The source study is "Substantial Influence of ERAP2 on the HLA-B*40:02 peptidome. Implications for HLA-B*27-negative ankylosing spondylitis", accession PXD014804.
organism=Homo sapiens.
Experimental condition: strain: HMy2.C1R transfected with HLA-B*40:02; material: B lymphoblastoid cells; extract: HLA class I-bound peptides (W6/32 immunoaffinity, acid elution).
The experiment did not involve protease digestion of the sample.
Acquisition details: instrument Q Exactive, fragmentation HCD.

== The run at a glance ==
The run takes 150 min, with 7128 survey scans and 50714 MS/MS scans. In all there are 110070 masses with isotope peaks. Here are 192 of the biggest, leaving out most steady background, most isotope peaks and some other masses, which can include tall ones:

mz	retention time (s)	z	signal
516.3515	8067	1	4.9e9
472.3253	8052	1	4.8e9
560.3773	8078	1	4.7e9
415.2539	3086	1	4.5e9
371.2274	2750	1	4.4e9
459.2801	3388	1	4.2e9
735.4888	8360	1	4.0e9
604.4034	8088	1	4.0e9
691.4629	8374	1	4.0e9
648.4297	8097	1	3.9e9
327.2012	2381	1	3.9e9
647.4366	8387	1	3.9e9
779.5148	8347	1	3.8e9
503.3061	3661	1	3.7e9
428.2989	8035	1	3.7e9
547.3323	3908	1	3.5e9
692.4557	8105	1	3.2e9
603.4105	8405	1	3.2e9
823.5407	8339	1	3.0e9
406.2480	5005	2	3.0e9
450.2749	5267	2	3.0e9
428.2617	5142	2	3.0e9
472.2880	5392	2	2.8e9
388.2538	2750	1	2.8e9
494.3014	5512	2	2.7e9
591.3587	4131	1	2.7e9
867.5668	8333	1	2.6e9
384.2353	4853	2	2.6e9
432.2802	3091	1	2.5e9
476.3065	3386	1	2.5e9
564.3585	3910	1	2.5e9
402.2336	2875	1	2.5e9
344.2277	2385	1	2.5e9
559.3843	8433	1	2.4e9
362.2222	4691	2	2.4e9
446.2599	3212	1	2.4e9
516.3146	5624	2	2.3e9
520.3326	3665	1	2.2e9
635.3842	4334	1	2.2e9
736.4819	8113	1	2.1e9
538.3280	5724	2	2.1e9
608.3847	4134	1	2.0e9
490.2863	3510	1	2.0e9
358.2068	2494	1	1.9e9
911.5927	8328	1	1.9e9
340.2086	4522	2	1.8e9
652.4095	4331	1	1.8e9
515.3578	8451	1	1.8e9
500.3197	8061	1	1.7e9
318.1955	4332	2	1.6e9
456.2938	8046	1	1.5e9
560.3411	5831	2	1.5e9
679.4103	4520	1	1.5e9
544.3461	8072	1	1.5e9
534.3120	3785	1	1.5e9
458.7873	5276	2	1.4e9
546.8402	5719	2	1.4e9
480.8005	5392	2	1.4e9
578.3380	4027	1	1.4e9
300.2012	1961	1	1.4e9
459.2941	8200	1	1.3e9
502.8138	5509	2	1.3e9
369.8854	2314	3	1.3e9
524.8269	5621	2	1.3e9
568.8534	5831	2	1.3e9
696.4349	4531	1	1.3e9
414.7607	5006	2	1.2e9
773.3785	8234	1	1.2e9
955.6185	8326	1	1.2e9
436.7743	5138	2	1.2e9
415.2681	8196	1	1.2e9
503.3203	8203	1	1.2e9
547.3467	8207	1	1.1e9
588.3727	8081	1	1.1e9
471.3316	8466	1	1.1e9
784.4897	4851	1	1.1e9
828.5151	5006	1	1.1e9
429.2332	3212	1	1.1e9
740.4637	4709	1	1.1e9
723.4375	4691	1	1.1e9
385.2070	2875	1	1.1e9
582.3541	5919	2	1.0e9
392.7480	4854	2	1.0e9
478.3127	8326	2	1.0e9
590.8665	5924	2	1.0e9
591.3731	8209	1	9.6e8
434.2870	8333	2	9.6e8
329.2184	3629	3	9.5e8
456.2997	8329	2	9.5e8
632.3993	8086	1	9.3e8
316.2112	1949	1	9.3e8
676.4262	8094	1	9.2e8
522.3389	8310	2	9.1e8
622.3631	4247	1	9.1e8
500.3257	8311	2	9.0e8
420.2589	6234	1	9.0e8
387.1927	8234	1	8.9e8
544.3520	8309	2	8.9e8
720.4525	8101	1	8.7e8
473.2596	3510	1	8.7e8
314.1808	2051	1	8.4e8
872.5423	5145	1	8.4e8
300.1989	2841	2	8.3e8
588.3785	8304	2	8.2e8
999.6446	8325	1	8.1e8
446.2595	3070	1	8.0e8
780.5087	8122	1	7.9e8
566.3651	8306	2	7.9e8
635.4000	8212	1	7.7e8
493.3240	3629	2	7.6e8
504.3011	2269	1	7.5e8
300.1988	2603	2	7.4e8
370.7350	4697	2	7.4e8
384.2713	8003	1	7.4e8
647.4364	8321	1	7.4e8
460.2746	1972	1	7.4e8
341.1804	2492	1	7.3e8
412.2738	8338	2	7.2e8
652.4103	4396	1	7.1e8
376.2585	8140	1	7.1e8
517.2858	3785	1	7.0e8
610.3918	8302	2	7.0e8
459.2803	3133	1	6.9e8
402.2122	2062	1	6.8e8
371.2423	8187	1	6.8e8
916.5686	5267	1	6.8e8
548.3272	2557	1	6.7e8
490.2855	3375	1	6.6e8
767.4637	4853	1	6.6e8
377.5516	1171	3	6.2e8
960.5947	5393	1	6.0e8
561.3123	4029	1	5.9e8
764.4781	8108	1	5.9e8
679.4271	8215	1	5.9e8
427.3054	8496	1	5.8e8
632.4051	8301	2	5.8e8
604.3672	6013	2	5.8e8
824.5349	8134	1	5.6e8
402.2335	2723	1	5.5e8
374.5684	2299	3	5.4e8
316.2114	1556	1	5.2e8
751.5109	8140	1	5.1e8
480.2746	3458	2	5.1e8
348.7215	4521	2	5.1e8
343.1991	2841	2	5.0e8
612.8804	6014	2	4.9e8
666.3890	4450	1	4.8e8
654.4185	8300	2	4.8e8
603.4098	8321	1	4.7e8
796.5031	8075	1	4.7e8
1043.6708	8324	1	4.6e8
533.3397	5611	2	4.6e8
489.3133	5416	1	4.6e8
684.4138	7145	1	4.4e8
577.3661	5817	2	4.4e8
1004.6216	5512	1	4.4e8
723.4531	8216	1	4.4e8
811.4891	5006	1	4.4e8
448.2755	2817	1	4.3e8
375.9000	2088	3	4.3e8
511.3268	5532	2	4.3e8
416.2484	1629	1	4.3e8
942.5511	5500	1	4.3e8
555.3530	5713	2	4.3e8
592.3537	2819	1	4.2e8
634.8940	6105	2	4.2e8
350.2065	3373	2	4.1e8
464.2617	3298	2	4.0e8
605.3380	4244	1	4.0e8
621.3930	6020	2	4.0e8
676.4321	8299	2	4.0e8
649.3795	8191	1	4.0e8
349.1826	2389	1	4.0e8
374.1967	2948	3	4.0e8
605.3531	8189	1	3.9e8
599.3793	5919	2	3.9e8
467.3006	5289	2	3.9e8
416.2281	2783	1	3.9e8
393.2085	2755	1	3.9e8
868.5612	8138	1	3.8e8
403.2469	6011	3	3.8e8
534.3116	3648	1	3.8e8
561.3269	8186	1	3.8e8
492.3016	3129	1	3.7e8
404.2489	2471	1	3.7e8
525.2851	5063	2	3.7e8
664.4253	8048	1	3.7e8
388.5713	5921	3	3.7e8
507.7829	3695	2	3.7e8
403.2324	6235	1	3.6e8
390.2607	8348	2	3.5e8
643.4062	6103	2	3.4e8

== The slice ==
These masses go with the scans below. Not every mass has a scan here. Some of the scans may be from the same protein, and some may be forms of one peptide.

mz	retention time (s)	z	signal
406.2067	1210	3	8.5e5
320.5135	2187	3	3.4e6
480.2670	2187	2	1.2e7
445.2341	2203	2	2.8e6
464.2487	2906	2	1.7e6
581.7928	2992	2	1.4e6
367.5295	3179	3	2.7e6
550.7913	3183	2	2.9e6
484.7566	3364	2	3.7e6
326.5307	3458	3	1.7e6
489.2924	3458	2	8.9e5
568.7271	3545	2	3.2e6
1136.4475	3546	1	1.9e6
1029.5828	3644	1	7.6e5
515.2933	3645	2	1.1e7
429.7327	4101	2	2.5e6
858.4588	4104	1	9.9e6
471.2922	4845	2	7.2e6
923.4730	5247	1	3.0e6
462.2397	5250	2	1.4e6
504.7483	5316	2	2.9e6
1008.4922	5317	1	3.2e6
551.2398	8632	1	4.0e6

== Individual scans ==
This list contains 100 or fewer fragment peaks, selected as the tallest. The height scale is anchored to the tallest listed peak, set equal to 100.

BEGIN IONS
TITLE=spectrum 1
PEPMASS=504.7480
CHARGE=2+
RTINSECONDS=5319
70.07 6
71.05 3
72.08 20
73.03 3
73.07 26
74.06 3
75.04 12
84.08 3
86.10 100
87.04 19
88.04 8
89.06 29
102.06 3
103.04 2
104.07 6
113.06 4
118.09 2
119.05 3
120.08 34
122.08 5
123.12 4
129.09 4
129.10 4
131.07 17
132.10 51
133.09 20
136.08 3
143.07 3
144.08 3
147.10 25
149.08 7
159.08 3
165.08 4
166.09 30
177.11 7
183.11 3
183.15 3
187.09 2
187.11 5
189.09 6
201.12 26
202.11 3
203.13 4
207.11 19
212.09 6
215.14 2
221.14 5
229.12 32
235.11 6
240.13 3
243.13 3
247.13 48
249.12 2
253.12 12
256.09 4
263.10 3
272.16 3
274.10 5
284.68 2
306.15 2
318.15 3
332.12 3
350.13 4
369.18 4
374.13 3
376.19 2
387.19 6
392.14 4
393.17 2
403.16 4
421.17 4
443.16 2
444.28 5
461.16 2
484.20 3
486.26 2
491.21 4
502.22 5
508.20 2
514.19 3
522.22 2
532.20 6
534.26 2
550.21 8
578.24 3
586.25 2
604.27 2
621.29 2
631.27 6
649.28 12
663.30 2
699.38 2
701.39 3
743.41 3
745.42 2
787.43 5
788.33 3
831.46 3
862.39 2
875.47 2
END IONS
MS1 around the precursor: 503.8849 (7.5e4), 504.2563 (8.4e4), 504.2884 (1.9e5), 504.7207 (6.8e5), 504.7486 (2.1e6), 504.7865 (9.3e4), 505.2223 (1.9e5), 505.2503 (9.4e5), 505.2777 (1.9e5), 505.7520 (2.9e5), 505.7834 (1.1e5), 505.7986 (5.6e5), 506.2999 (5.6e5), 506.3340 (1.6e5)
Ranked matches:
1. VEFDSAIDL	secure, 99%
Source protein: Trifunctional purine biosynthetic protein adenosine-3 (GART, P22102)
Labelled peaks: V immonium = 72.08 | L/I immonium = 86.10 | D immonium = 88.04 | E immonium = 102.06 | F immonium = 120.08 | y1 = 132.10 | int. SA = 159.08 | a2 = 201.12 | b2 = 229.12 | int. FD-CO = 235.11 | y2 = 247.13 | int. DSA-H2O = 256.09 | int. FD = 263.10 | int. SAI = 272.16 | int. DSA = 274.10 | int. FDS-H2O = 332.12 | int. FDS = 350.13 | int. EFD-H2O = 374.13 | b3 = 376.19 | int. DSAI = 387.19 | int. EFD = 392.14 | int. FDSA = 421.17 | b4 = 491.21 | b5 = 578.24 | a6 = 621.29 | b6-H2O = 631.27 | b6 = 649.28

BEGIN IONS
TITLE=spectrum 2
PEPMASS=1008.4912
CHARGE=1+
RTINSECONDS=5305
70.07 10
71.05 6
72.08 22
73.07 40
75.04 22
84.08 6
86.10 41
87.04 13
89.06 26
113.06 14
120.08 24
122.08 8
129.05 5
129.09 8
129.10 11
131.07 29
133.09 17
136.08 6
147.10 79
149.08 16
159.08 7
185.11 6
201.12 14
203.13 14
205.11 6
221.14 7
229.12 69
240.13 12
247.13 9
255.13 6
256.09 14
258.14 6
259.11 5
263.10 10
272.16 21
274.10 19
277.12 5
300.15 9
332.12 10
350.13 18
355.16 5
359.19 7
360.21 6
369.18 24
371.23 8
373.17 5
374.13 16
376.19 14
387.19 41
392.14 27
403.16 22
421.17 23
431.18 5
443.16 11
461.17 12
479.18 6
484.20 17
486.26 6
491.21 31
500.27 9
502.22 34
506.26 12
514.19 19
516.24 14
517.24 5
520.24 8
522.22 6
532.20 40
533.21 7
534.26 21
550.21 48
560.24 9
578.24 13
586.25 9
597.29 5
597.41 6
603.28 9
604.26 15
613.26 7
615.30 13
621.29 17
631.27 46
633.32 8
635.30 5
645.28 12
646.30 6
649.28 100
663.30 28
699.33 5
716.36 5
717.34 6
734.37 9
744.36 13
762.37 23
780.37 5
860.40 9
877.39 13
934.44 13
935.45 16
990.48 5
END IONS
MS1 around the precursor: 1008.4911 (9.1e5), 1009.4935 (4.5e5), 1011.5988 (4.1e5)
Same neutral mass as scan 1, at another charge and at about the same time. The peaks in common include scan 1's b2, b3, b4, b5, b6 and y2.
Ranked matches:
1. VEFDSAIDL	secure, 99%
Source protein: Trifunctional purine biosynthetic protein adenosine-3 (GART, P22102)
Labelled peaks: V immonium = 72.08 | L/I immonium = 86.10 | F immonium = 120.08 | a2 = 201.12 | b2 = 229.12 | y2 = 247.13 | int. DSA-H2O = 256.09 | int. SAI = 272.16 | int. DSA = 274.10 | int. AID = 300.15 | int. FDS-H2O = 332.12 | int. FDS = 350.13 | y3 = 360.21 | int. EFD-H2O = 374.13 | b3 = 376.19 | int. DSAI = 387.19 | int. EFD = 392.14 | int. FDSA = 421.17 | int. EFDS = 479.18 | b4 = 491.21 | y5-H2O = 500.27 | b5-H2O = 560.24 | b5 = 578.24 | y6-H2O = 615.30 | a6 = 621.29 | b6-H2O = 631.27 | b6 = 649.28 | a7 = 734.37 | b7-H2O = 744.36 | b7 = 762.37 | y7 = 780.37 | b8 = 877.39 | prec-H2O = 990.48

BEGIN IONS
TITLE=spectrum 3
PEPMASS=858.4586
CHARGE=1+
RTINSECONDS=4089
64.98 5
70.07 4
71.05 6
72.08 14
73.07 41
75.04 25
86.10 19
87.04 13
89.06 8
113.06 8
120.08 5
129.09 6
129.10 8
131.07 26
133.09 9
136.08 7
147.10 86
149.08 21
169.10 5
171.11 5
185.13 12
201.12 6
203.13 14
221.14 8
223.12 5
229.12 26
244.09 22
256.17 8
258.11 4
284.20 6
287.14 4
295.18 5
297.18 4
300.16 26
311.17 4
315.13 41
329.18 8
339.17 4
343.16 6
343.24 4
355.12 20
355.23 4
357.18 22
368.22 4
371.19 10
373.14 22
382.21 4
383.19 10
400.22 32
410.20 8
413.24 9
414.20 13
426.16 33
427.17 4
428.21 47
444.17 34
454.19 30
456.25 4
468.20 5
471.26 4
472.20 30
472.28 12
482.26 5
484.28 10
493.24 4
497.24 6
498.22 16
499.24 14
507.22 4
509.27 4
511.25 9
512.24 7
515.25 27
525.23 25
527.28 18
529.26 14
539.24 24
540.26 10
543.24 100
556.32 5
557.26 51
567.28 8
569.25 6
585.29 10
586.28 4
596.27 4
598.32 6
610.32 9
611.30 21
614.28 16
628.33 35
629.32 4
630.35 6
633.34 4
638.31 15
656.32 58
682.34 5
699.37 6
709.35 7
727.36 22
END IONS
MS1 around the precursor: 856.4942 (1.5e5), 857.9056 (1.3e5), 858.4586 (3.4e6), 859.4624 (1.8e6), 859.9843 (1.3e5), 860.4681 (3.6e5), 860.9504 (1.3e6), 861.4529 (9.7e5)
Ranked matches:
1. VEAQEVAL	uncertain, 60%
2. VEAGDAIAL	outside chance, 30%
The evidence is split between these peptides.
Labelled peaks (best match): V immonium = 72.08 | L/I immonium = 86.10 | y2-H2O = 185.13 | a2 = 201.12 | b2 = 229.12 | y3-H2O = 284.20 | b3 = 300.16 | int. QEV-H2O = 339.17 | int. QEV = 357.18 | a4 = 400.22 | b4-H2O = 410.20 | y4-H2O = 413.24 | b4 = 428.21 | a5 = 529.26 | b5-H2O = 539.24 | b5 = 557.26 | a6 = 628.33 | y6 = 630.35 | b6-H2O = 638.31 | b6 = 656.32 | b7-H2O = 709.35 | b7 = 727.36

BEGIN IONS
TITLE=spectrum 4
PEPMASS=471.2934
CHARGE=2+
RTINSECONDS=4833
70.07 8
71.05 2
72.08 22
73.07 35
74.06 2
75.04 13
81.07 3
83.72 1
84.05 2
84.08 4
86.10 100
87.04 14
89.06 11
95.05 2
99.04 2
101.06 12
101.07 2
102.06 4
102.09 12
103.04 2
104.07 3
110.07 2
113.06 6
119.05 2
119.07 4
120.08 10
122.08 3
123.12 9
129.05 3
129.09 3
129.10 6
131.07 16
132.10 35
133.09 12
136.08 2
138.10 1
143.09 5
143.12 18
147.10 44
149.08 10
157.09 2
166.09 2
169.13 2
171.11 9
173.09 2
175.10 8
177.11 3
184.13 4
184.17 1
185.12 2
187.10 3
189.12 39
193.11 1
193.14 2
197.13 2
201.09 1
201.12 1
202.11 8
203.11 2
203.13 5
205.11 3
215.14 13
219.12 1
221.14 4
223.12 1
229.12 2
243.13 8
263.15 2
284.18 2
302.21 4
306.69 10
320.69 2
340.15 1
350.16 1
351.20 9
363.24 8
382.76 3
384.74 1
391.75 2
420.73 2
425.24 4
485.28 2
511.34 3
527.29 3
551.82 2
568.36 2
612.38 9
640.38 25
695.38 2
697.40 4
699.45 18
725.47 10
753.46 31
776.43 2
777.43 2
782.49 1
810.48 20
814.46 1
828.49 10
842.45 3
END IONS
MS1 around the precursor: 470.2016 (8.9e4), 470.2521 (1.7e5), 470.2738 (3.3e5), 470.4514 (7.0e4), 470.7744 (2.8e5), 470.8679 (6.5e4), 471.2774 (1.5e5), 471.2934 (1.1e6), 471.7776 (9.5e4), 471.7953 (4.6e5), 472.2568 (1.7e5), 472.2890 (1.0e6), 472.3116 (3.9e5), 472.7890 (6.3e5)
Ranked matches:
1. LEARGILGL	secure, 98%
Source protein: Cell division control protein 6 homolog (CDC6, Q99741)
Labelled peaks: E-H2O immonium = 84.05 | L/I immonium = 86.10 | E immonium = 102.06 | y1 = 132.10 | y2-H2O = 171.11 | y2 = 189.12 | a2 = 215.14 | b2 = 243.13 | y3 = 302.21 | b6 2+ = 320.69 | b5 = 527.29 | a6 = 612.38 | b6 = 640.38 | y7 = 699.45 | a7 = 725.47 | b7 = 753.46 | a8 = 782.49 | b8 = 810.48 | y8 = 828.49

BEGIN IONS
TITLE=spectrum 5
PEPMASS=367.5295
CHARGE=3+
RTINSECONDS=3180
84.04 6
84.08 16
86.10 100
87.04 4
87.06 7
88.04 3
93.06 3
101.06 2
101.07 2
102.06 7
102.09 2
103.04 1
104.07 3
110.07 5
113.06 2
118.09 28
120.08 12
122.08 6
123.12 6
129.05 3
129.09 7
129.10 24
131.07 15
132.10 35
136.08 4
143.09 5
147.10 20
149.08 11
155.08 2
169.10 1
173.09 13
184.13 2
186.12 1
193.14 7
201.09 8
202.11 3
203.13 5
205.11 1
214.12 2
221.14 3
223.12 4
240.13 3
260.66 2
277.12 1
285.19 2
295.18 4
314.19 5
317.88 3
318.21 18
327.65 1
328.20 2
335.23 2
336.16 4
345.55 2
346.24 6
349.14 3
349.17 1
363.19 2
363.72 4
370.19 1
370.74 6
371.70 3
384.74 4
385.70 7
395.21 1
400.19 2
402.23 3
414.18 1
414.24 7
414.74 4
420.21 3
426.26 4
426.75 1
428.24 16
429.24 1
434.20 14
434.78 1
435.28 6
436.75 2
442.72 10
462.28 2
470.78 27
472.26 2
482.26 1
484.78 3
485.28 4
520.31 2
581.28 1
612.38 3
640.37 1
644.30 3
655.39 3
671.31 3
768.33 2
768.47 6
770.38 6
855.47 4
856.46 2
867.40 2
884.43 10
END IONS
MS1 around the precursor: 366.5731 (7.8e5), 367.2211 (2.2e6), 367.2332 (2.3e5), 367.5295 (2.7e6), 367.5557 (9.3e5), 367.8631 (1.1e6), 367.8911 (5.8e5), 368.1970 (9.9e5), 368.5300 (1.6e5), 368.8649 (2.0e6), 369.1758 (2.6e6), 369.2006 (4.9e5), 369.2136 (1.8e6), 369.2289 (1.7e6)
Ranked matches:
1. KEHFEVNVV	secure, 99%
Source protein: Bridge-like lipid transfer protein family member 2 (BLTP2, Q14667)
Labelled peaks: E-H2O immonium = 84.04 | K-NH3 immonium = 84.08 | N immonium = 87.06 | E immonium = 102.06 | H immonium = 110.07 | y1 = 118.09 | F immonium = 120.08 | b2-H2O = 240.13 | b5-NH3 2+ = 327.65 | b5 2+ = 336.16 | b6 2+ = 385.70 | b3 = 395.21 | b7-NH3 2+ = 434.20 | b7 2+ = 442.72 | b5 = 671.31 | b6 = 770.38 | b7-NH3 = 867.40 | b7 = 884.43

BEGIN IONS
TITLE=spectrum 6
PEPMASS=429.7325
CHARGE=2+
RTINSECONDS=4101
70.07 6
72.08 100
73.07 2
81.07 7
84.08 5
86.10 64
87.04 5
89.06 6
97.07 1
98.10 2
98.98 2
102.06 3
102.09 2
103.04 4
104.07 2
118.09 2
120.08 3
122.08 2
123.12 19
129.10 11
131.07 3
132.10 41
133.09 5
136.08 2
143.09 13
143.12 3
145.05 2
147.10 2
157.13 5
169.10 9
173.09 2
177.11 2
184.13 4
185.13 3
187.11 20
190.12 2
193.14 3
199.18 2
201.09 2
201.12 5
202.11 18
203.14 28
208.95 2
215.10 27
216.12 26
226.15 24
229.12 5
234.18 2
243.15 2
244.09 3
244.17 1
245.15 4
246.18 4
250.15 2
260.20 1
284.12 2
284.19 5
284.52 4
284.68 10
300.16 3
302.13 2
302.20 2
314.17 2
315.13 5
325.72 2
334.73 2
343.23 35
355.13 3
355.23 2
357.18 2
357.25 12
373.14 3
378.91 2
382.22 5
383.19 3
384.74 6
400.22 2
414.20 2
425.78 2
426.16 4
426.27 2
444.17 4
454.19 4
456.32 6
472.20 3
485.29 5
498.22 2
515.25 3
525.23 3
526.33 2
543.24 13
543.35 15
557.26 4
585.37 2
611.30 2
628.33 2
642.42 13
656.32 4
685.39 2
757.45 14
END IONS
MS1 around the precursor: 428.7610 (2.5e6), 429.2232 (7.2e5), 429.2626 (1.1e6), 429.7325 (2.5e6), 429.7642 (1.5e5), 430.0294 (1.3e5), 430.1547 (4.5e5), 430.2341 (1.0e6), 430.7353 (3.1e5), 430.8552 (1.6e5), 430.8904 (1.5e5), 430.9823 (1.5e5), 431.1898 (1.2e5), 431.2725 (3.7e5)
Ranked matches:
1. VEAGDAIAL	secure, 99%
Source protein: Small integral membrane protein 30 (SMIM30, A4D0T7)
Labelled peaks: V immonium = 72.08 | L/I immonium = 86.10 | E immonium = 102.06 | y1 = 132.10 | y2-H2O = 185.13 | a2 = 201.12 | y2 = 203.14 | b2 = 229.12 | int. AGD = 244.09 | b3 = 300.16 | int. AGDA = 315.13 | int. EAGD = 373.14 | b5-H2O = 454.19 | b5 = 472.20 | a6 = 515.25 | b6-H2O = 525.23 | b6 = 543.24 | a7 = 628.33 | b7 = 656.32

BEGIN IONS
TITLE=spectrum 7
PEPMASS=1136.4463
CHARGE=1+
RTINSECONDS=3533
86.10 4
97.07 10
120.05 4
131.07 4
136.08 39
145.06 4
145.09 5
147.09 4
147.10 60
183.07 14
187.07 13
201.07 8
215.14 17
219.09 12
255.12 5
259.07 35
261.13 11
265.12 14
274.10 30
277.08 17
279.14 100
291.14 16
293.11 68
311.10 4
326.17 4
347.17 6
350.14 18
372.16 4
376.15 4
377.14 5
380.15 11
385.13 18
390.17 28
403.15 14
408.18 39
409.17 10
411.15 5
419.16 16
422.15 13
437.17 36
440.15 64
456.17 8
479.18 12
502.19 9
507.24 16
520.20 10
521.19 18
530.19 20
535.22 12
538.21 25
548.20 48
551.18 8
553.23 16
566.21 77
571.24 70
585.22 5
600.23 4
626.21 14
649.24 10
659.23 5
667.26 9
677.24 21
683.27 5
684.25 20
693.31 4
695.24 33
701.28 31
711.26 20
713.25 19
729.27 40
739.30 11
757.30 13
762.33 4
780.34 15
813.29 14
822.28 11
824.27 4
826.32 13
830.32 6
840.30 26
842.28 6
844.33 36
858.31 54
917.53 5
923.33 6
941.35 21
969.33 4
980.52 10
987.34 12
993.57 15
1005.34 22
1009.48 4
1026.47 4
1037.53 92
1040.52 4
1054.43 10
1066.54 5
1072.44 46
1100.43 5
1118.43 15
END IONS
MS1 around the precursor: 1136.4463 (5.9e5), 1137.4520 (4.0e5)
Ranked matches:
1. YESGEYEM[+15.9949]L	secure, 99%
Source protein: Dynactin subunit 2 (DCTN2, Q13561)
Labelled peaks: L/I immonium = 86.10 | Y immonium = 136.08 | int. SG = 145.06 | int. GE = 187.07 | y2-CH4SO = 215.14 | int. EM[+15.9949]-H2O = 259.07 | y2-H2O = 261.13 | a2 = 265.12 | int. ESG = 274.10 | int. EM[+15.9949] = 277.08 | y2 = 279.14 | b2 = 293.11 | int. GEY = 350.14 | b3 = 380.15 | y3-H2O = 390.17 | int. ESGE = 403.15 | y3 = 408.18 | a4 = 409.17 | b4-H2O = 419.16 | b4 = 437.17 | int. YEM[+15.9949] = 440.15 | int. GEYE = 479.18 | y4-CH4SO = 507.24 | a5 = 538.21 | b5-H2O = 548.20 | y4-H2O = 553.23 | b5 = 566.21 | y4 = 571.24 | y6-CH4SO = 693.31 | a6 = 701.28 | b6-H2O = 711.26 | b6 = 729.27 | y6-H2O = 739.30 | y6 = 757.30 | y7-CH4SO = 780.34 | y7-H2O = 826.32 | a7 = 830.32 | b7-H2O = 840.30 | y7 = 844.33 | b7 = 858.31 | b8-CH4SO = 941.35 | b8-H2O = 987.34 | b8 = 1005.34 | prec-CH4SO = 1072.44 | prec-H2O = 1118.43

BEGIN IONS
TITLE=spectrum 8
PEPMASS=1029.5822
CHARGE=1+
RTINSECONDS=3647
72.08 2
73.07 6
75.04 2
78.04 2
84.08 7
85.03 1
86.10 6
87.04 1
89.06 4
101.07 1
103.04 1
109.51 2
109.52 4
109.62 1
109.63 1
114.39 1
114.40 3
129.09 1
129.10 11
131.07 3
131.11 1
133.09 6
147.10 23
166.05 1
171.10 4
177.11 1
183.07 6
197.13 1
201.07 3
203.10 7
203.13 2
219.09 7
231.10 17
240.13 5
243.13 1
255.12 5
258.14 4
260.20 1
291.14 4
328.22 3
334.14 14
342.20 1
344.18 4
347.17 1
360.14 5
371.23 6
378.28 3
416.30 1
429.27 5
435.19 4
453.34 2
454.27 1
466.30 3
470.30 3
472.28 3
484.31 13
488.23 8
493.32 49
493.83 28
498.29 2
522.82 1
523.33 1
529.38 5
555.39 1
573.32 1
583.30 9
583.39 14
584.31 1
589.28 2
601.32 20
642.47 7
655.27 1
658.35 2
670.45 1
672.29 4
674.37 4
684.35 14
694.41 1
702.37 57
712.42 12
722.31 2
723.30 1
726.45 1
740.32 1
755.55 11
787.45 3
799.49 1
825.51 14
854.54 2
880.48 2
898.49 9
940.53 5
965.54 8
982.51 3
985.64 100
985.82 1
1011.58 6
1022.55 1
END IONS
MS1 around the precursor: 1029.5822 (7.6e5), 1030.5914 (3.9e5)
Ranked matches:
1. TEEKLTPVL	secure, 99%
Source protein: Dynactin subunit 2 (DCTN2, Q13561)
Labelled peaks: V immonium = 72.08 | K-NH3 immonium = 84.08 | L/I immonium = 86.10 | a2 = 203.10 | b2 = 231.10 | y3 = 328.22 | b3 = 360.14 | int. EKL = 371.23 | y4 = 429.27 | int. EKLT = 472.28 | b4 = 488.23 | a5 = 573.32 | b5 = 601.32 | y6 = 670.45 | a6 = 674.37 | b6-H2O = 684.35 | b6 = 702.37 | y7 = 799.49 | b8-H2O = 880.48 | b8 = 898.49 | prec-H2O = 1011.58

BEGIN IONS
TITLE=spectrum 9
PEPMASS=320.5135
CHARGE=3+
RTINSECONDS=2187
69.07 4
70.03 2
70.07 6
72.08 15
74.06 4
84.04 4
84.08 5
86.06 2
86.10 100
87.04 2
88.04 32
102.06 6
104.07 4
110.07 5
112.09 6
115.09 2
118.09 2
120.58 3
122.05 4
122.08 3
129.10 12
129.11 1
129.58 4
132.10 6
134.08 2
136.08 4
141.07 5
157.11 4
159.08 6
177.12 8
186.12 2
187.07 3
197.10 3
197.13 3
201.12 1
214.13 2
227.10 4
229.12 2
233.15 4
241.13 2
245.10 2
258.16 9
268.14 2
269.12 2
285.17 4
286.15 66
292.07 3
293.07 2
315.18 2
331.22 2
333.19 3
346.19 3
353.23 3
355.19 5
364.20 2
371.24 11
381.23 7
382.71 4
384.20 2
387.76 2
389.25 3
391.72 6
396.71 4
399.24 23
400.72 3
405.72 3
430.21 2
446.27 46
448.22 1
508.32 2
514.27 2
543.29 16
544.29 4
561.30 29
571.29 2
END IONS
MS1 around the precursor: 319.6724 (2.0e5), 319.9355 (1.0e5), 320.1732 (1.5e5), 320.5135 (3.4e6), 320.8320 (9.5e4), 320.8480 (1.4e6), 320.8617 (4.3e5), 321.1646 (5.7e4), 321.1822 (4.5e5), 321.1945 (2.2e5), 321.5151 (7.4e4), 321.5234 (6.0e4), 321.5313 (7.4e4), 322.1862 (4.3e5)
Ranked matches:
1. RELDGRTL	secure, 99%
Source protein: Serine/arginine-rich splicing factor 3 (SRSF3, P84103)
Labelled peaks: T immonium = 74.06 | E-H2O immonium = 84.04 | L/I immonium = 86.10 | D immonium = 88.04 | E immonium = 102.06 | R-NH3 immonium = 112.09 | a1 = 129.11 | y1 = 132.10 | y3-H2O 2+ = 186.12 | int. LD-CO = 201.12 | int. GR = 214.13 | int. LD = 229.12 | y2 = 233.15 | a2 = 258.16 | b2-H2O = 268.14 | b2-NH3 = 269.12 | b2 = 286.15 | int. GRT = 315.18 | b6-H2O 2+ = 355.19 | b6 2+ = 364.20 | a3 = 371.24 | b3-H2O = 381.23 | y3 = 389.25 | b3 = 399.24 | b7-H2O 2+ = 405.72 | int. DGRT = 430.21 | y4 = 446.27 | b4 = 514.27 | y5-H2O = 543.29 | y5 = 561.30 | b5 = 571.29

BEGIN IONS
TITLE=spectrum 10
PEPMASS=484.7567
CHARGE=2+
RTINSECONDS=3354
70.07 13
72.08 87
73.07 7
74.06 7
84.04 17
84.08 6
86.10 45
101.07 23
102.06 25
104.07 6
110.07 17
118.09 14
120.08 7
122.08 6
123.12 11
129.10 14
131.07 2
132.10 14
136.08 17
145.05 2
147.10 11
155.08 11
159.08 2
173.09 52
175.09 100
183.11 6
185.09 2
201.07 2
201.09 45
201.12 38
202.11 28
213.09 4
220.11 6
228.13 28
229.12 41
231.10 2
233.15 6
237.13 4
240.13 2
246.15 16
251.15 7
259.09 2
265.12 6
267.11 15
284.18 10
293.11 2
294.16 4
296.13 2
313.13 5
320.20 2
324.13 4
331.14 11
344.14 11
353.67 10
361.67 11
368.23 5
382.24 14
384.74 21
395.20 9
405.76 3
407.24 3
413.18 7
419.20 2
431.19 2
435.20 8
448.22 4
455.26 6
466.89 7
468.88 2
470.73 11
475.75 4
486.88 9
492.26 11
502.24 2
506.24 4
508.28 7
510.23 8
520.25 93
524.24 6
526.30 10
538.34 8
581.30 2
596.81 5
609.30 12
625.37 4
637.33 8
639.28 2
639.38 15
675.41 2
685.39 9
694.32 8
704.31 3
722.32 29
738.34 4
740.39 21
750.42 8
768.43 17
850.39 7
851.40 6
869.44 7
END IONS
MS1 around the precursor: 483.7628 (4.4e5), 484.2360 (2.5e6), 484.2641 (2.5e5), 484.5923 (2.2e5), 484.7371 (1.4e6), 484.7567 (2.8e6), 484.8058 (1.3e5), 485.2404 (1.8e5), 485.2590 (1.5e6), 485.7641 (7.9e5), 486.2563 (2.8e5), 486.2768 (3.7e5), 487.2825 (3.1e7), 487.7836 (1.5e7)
Ranked matches:
1. VEDVASHVL	secure, 99%
Source protein: Protein MMS22-like (MMS22L, Q6ZRQ5)
Labelled peaks: V immonium = 72.08 | E-H2O immonium = 84.04 | L/I immonium = 86.10 | E immonium = 102.06 | H immonium = 110.07 | y1 = 132.10 | a2 = 201.12 | y4 2+ = 228.13 | b2 = 229.12 | int. ASH = 296.13 | b3 = 344.14 | y3 = 368.23 | int. VASH = 395.20 | b8 2+ = 419.20 | y4 = 455.26 | prec-H2O 2+ = 475.75 | y5-H2O = 508.28 | y5 = 526.30 | y6 = 625.37 | b7 = 738.34 | y7 = 740.39 | y8 = 869.44
Apparently also in the isolation window: AEETGVHII/2 at m/z 484.76, with b2 = 201.09 | y3 = 382.24 | y5 = 538.34 | y6 = 639.38 | y7 = 768.43

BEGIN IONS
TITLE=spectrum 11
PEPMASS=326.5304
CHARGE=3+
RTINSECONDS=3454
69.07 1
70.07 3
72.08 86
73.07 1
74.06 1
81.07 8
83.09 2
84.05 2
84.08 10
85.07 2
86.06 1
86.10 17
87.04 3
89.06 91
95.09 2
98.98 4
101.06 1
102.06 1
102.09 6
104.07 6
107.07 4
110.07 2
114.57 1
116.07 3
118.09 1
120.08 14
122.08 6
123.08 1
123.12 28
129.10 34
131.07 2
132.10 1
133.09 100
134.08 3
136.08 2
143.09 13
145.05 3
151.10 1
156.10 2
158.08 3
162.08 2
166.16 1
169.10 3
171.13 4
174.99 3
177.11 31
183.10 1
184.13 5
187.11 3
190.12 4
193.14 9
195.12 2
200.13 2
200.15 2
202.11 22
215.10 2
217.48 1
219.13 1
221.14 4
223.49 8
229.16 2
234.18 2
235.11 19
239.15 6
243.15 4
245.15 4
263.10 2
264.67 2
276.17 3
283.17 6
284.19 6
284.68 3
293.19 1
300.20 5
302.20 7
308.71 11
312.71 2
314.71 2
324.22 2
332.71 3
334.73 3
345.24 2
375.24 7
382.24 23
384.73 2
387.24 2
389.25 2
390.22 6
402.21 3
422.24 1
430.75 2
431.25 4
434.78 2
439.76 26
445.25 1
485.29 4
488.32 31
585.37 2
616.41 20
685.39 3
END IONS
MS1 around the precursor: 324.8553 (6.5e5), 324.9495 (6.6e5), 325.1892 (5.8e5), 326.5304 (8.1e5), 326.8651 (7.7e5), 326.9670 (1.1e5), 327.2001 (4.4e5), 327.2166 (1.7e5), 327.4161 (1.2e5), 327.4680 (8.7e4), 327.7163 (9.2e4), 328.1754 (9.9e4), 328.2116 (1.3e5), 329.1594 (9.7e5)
Ranked matches:
1. VDFKIRTV	secure, 99%
Source protein: Ras-related protein Rab-35 (RAB35, Q15286)
Labelled peaks: V immonium = 72.08 | T immonium = 74.06 | K-NH3 immonium = 84.08 | L/I immonium = 86.10 | y1 = 118.09 | F immonium = 120.08 | a2 = 187.11 | b2 = 215.10 | y2 = 219.13 | y5-NH3 2+ = 300.20 | y5 2+ = 308.71 | y3 = 375.24 | y6 2+ = 382.24 | int. FKI = 389.25 | b7-NH3 2+ = 422.24 | b7 2+ = 430.75 | y7-NH3 2+ = 431.25 | y7 2+ = 439.76 | y4 = 488.32 | y5 = 616.41

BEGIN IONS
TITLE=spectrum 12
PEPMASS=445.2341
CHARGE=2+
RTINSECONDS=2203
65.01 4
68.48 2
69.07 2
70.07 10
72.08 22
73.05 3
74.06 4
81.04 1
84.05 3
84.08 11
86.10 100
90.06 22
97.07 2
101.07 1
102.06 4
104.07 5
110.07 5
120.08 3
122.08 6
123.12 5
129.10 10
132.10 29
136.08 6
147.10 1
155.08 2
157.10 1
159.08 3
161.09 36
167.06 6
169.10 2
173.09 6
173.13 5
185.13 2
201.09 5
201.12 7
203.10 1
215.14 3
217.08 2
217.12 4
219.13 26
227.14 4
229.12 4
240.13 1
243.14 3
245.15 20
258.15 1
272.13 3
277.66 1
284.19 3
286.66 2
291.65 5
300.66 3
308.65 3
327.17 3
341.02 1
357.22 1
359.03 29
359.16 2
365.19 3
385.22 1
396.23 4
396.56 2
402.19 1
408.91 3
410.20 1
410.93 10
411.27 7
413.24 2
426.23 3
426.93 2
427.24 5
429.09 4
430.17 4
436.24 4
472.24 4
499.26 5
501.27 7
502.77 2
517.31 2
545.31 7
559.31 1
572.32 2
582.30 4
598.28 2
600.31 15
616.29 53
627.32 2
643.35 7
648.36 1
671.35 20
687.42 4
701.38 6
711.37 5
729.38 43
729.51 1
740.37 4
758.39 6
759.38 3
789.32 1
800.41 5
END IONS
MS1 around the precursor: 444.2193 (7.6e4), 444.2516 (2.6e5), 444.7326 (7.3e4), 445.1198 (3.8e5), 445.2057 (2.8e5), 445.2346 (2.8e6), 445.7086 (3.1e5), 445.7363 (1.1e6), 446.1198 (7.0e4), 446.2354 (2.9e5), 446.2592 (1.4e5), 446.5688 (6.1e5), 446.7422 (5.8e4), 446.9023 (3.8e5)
Ranked matches:
1. KESGVDIAA	probable, 95%
Source protein: Trifunctional purine biosynthetic protein adenosine-3 (GART, P22102)
Labelled peaks: V immonium = 72.08 | E-H2O immonium = 84.05 | K-NH3 immonium = 84.08 | L/I immonium = 86.10 | y1 = 90.06 | E immonium = 102.06 | int. GV-CO = 129.10 | int. GV = 157.10 | y2 = 161.09 | int. IA = 185.13 | int. DI-CO = 201.12 | int. ES = 217.08 | int. DI = 229.12 | b2-H2O = 240.13 | b2 = 258.15 | int. GVD = 272.13 | b6 2+ = 308.65 | int. SGVD = 359.16 | b7 2+ = 365.19 | b5 = 501.27 | b6-H2O = 598.28 | b6 = 616.29 | a7 = 701.38 | b7-H2O = 711.37 | b7 = 729.38 | b8 = 800.41

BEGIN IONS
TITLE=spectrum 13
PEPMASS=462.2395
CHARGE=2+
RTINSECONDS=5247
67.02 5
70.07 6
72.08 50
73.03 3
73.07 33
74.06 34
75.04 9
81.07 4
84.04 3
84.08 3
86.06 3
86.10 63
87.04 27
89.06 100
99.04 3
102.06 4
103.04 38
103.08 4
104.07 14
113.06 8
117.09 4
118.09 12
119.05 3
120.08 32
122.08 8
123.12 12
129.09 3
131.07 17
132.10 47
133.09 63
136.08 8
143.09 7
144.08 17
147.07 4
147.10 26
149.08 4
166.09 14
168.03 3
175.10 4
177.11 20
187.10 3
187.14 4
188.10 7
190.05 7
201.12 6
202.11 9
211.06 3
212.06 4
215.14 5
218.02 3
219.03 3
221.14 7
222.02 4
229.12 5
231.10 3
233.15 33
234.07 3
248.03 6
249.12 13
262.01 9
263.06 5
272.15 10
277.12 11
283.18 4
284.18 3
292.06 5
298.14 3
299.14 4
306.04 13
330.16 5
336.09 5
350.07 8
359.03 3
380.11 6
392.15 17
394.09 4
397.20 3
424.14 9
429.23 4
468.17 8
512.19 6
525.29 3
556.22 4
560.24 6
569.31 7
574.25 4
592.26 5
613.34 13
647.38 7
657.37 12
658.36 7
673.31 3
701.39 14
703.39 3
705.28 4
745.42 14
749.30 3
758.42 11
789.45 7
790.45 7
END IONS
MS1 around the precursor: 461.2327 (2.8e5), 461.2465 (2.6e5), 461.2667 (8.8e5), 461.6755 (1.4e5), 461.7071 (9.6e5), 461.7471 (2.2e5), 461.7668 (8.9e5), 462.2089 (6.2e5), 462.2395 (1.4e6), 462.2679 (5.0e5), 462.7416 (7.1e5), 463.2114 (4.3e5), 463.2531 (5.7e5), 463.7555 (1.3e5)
Ranked matches:
1. FEDLSVTL	probable, 95%
Source protein: Renin receptor (ATP6AP2, O75787)
Labelled peaks: V immonium = 72.08 | T immonium = 74.06 | E-H2O immonium = 84.04 | L/I immonium = 86.10 | E immonium = 102.06 | F immonium = 120.08 | y1 = 132.10 | y2-H2O = 215.14 | y2 = 233.15 | a2 = 249.12 | b2 = 277.12 | b3 = 392.15 | b5-H2O = 574.25 | b5 = 592.26

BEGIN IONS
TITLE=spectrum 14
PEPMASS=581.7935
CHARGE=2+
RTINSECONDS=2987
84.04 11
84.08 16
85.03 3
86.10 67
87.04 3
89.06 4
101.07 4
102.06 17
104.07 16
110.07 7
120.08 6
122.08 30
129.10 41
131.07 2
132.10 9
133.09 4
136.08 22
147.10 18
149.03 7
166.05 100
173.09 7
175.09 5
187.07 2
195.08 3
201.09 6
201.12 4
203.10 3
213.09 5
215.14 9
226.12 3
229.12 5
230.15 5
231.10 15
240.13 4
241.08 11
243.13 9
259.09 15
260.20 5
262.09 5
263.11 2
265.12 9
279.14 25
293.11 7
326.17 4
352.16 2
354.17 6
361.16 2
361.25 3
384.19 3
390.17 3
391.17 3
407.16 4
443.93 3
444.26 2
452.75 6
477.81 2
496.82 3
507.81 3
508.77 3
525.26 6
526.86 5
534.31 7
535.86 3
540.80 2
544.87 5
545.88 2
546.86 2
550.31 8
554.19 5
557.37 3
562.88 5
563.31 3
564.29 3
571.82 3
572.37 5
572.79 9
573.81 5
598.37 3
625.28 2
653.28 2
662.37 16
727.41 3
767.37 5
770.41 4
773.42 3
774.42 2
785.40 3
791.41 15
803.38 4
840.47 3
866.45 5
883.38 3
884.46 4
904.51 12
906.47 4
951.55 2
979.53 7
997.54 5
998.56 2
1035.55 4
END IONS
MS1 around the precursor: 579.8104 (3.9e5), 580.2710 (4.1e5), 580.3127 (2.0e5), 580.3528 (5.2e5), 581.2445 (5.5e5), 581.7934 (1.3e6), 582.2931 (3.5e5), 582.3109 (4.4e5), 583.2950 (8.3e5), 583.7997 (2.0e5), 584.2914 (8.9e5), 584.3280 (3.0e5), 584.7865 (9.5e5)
Ranked matches:
1. EELEQRVIM[+15.9949]	secure, 99%
Source protein: Bromodomain adjacent to zinc finger domain protein 2A (BAZ2A, Q9UIF9)
Labelled peaks: E-H2O immonium = 84.04 | L/I immonium = 86.10 | Q immonium = 101.07 | a1 = 102.06 | y1 = 166.05 | y2-CH4SO = 215.14 | a2 = 231.10 | b2-H2O = 241.08 | int. EL = 243.13 | b2 = 259.09 | y2 = 279.14 | b3-H2O = 354.17 | b6-H2O 2+ = 384.19 | y7 2+ = 452.75 | y4 = 534.31 | prec-H2O 2+ = 572.79 | y5-CH4SO = 598.37 | y5 = 662.37 | y6-CH4SO = 727.41 | b6-H2O = 767.37 | y6 = 791.41 | b7 = 884.46 | b8-H2O = 979.53 | b8 = 997.54

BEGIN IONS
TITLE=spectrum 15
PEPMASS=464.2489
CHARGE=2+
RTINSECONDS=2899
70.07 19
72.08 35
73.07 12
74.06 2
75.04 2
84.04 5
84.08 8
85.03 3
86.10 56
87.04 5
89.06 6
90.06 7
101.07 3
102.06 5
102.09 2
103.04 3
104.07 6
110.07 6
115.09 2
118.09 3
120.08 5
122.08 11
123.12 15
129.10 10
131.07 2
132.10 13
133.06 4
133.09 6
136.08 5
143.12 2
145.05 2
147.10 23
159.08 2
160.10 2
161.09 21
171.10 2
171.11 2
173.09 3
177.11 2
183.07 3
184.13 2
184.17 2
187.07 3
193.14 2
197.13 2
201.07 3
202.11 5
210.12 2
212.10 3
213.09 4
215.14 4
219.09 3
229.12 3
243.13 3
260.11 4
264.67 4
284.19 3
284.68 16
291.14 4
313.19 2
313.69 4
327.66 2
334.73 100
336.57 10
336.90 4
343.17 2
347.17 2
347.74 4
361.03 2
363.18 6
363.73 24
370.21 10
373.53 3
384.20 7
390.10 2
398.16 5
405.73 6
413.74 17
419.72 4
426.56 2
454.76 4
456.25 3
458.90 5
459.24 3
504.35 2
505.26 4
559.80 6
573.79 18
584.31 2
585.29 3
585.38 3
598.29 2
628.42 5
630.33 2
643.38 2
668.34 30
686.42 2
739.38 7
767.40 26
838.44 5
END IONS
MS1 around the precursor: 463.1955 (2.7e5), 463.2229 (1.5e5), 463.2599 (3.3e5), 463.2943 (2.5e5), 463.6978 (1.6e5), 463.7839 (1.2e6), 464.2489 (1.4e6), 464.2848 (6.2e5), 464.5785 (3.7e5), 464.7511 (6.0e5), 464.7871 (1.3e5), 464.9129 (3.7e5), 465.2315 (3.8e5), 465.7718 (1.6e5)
Ranked matches:
1. GERIPDVAA	secure, 98%
Source protein: Renin receptor (ATP6AP2, O75787)
Labelled peaks: P immonium = 70.07 | V immonium = 72.08 | E-H2O immonium = 84.04 | L/I immonium = 86.10 | y1 = 90.06 | E immonium = 102.06 | a2 = 159.08 | y2 = 161.09 | b2 = 187.07 | b3 = 343.17 | b7 2+ = 384.20 | b8 2+ = 419.72 | b4 = 456.25 | b6 = 668.34 | b7 = 767.40 | b8 = 838.44

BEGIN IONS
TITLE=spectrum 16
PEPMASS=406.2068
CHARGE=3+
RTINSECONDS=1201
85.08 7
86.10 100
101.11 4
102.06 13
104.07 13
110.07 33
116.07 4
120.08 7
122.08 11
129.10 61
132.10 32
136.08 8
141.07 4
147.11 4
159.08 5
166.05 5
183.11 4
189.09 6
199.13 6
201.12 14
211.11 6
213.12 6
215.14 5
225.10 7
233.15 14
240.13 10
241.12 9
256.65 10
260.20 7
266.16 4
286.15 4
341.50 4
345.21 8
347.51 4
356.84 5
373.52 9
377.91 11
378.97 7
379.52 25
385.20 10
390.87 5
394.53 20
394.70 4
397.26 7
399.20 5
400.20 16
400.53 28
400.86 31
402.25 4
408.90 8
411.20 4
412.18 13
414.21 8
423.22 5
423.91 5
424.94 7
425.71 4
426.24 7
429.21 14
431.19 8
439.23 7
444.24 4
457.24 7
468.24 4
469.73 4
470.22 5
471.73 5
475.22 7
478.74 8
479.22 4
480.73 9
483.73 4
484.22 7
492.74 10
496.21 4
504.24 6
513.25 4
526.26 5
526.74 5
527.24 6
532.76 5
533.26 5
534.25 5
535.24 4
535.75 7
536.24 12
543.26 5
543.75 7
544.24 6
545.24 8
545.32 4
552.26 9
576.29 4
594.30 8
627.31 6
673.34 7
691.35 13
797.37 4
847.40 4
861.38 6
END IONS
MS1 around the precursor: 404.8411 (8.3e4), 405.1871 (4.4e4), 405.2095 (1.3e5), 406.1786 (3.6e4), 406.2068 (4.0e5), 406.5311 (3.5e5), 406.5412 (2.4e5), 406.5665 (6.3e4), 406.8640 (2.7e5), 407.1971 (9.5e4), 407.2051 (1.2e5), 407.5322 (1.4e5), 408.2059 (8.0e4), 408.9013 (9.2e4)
Ranked matches:
1. KENGPPHSHTL	secure, 99%
Source protein: Cell division control protein 6 homolog (CDC6, Q99741)
Labelled peaks: L/I immonium = 86.10 | a1 = 101.11 | E immonium = 102.06 | H immonium = 110.07 | y1 = 132.10 | y2-H2O = 215.14 | int. HS = 225.10 | y2 = 233.15 | b2-H2O = 240.13 | b2-NH3 = 241.12 | y7 2+ = 394.70 | prec-H2O 3+ = 400.20 | prec-NH3 3+ = 400.53 | b4-H2O = 411.20 | b4-NH3 = 412.18 | y8-H2O 2+ = 414.21 | y8 2+ = 423.22 | b4 = 429.21 | y4-H2O = 439.23 | y4 = 457.24 | y9-NH3 2+ = 471.73 | b9-H2O 2+ = 483.73 | b9-NH3 2+ = 484.22 | b9 2+ = 492.74 | b5 = 526.26 | b10-H2O 2+ = 534.25 | y10-H2O 2+ = 535.75 | y10-NH3 2+ = 536.24 | b10 2+ = 543.26 | y5-H2O = 576.29 | y5 = 594.30 | y6-H2O = 673.34 | y6 = 691.35 | b8 = 847.40
Apparently also in the isolation window: KEVSM[+15.9949]DDHKL/3 at m/z 406.53, with y2 = 260.20 | y3 = 397.26 | b4 = 444.24 | y5 = 627.31 | y7 = 861.38

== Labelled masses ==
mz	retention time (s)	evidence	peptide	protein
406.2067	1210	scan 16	KENGPPHSHTL	CDC6
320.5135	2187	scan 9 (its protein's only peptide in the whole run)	RELDGRTL	SRSF3 (rests on one peptide)
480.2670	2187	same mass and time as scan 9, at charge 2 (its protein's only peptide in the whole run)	RELDGRTL	SRSF3 (rests on one peptide)
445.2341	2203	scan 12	KESGVDIAA	GART
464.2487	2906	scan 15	GERIPDVAA	ATP6AP2
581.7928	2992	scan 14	EELEQRVIM[+15.9949]	BAZ2A
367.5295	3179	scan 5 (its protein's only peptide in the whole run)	KEHFEVNVV	BLTP2 (rests on one peptide)
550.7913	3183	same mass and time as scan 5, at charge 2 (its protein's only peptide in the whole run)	KEHFEVNVV	BLTP2 (rests on one peptide)
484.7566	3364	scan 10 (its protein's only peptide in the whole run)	VEDVASHVL	MMS22L (rests on one peptide)
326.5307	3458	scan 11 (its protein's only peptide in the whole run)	VDFKIRTV	RAB35 (rests on one peptide)
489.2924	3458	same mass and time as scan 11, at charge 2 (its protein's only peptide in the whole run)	VDFKIRTV	RAB35 (rests on one peptide)
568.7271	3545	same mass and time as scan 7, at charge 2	YESGEYEM[+15.9949]L	DCTN2
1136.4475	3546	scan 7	YESGEYEM[+15.9949]L	DCTN2
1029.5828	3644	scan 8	TEEKLTPVL	DCTN2
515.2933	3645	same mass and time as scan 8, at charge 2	TEEKLTPVL	DCTN2
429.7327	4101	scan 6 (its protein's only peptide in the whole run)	VEAGDAIAL	SMIM30 (rests on one peptide)
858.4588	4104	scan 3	VEAQEVAL (uncertain)	-
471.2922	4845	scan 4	LEARGILGL	CDC6
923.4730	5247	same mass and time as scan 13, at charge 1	FEDLSVTL	ATP6AP2
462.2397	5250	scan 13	FEDLSVTL	ATP6AP2
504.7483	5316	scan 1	VEFDSAIDL	GART
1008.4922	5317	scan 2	VEFDSAIDL	GART
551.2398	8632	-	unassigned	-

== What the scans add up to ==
- Scans 1, 2 and 12: 2 peptides of Trifunctional purine biosynthetic protein adenosine-3 (GART, P22102). These scans cover residues 438-446 and 872-880 of its 1010 residues.
- Scans 4 and 16: 2 peptides of Cell division control protein 6 homolog (CDC6, Q99741). These scans cover residues 81-91 and 513-521 of its 560 residues.
- Scans 7 and 8: 2 peptides of Dynactin subunit 2 (DCTN2, Q13561). These scans cover residues 81-89 and 129-137 of its 401 residues.
- Scans 13 and 15: 2 peptides of Renin receptor (ATP6AP2, O75787). These scans cover residues 39-47 and 144-151 of its 350 residues.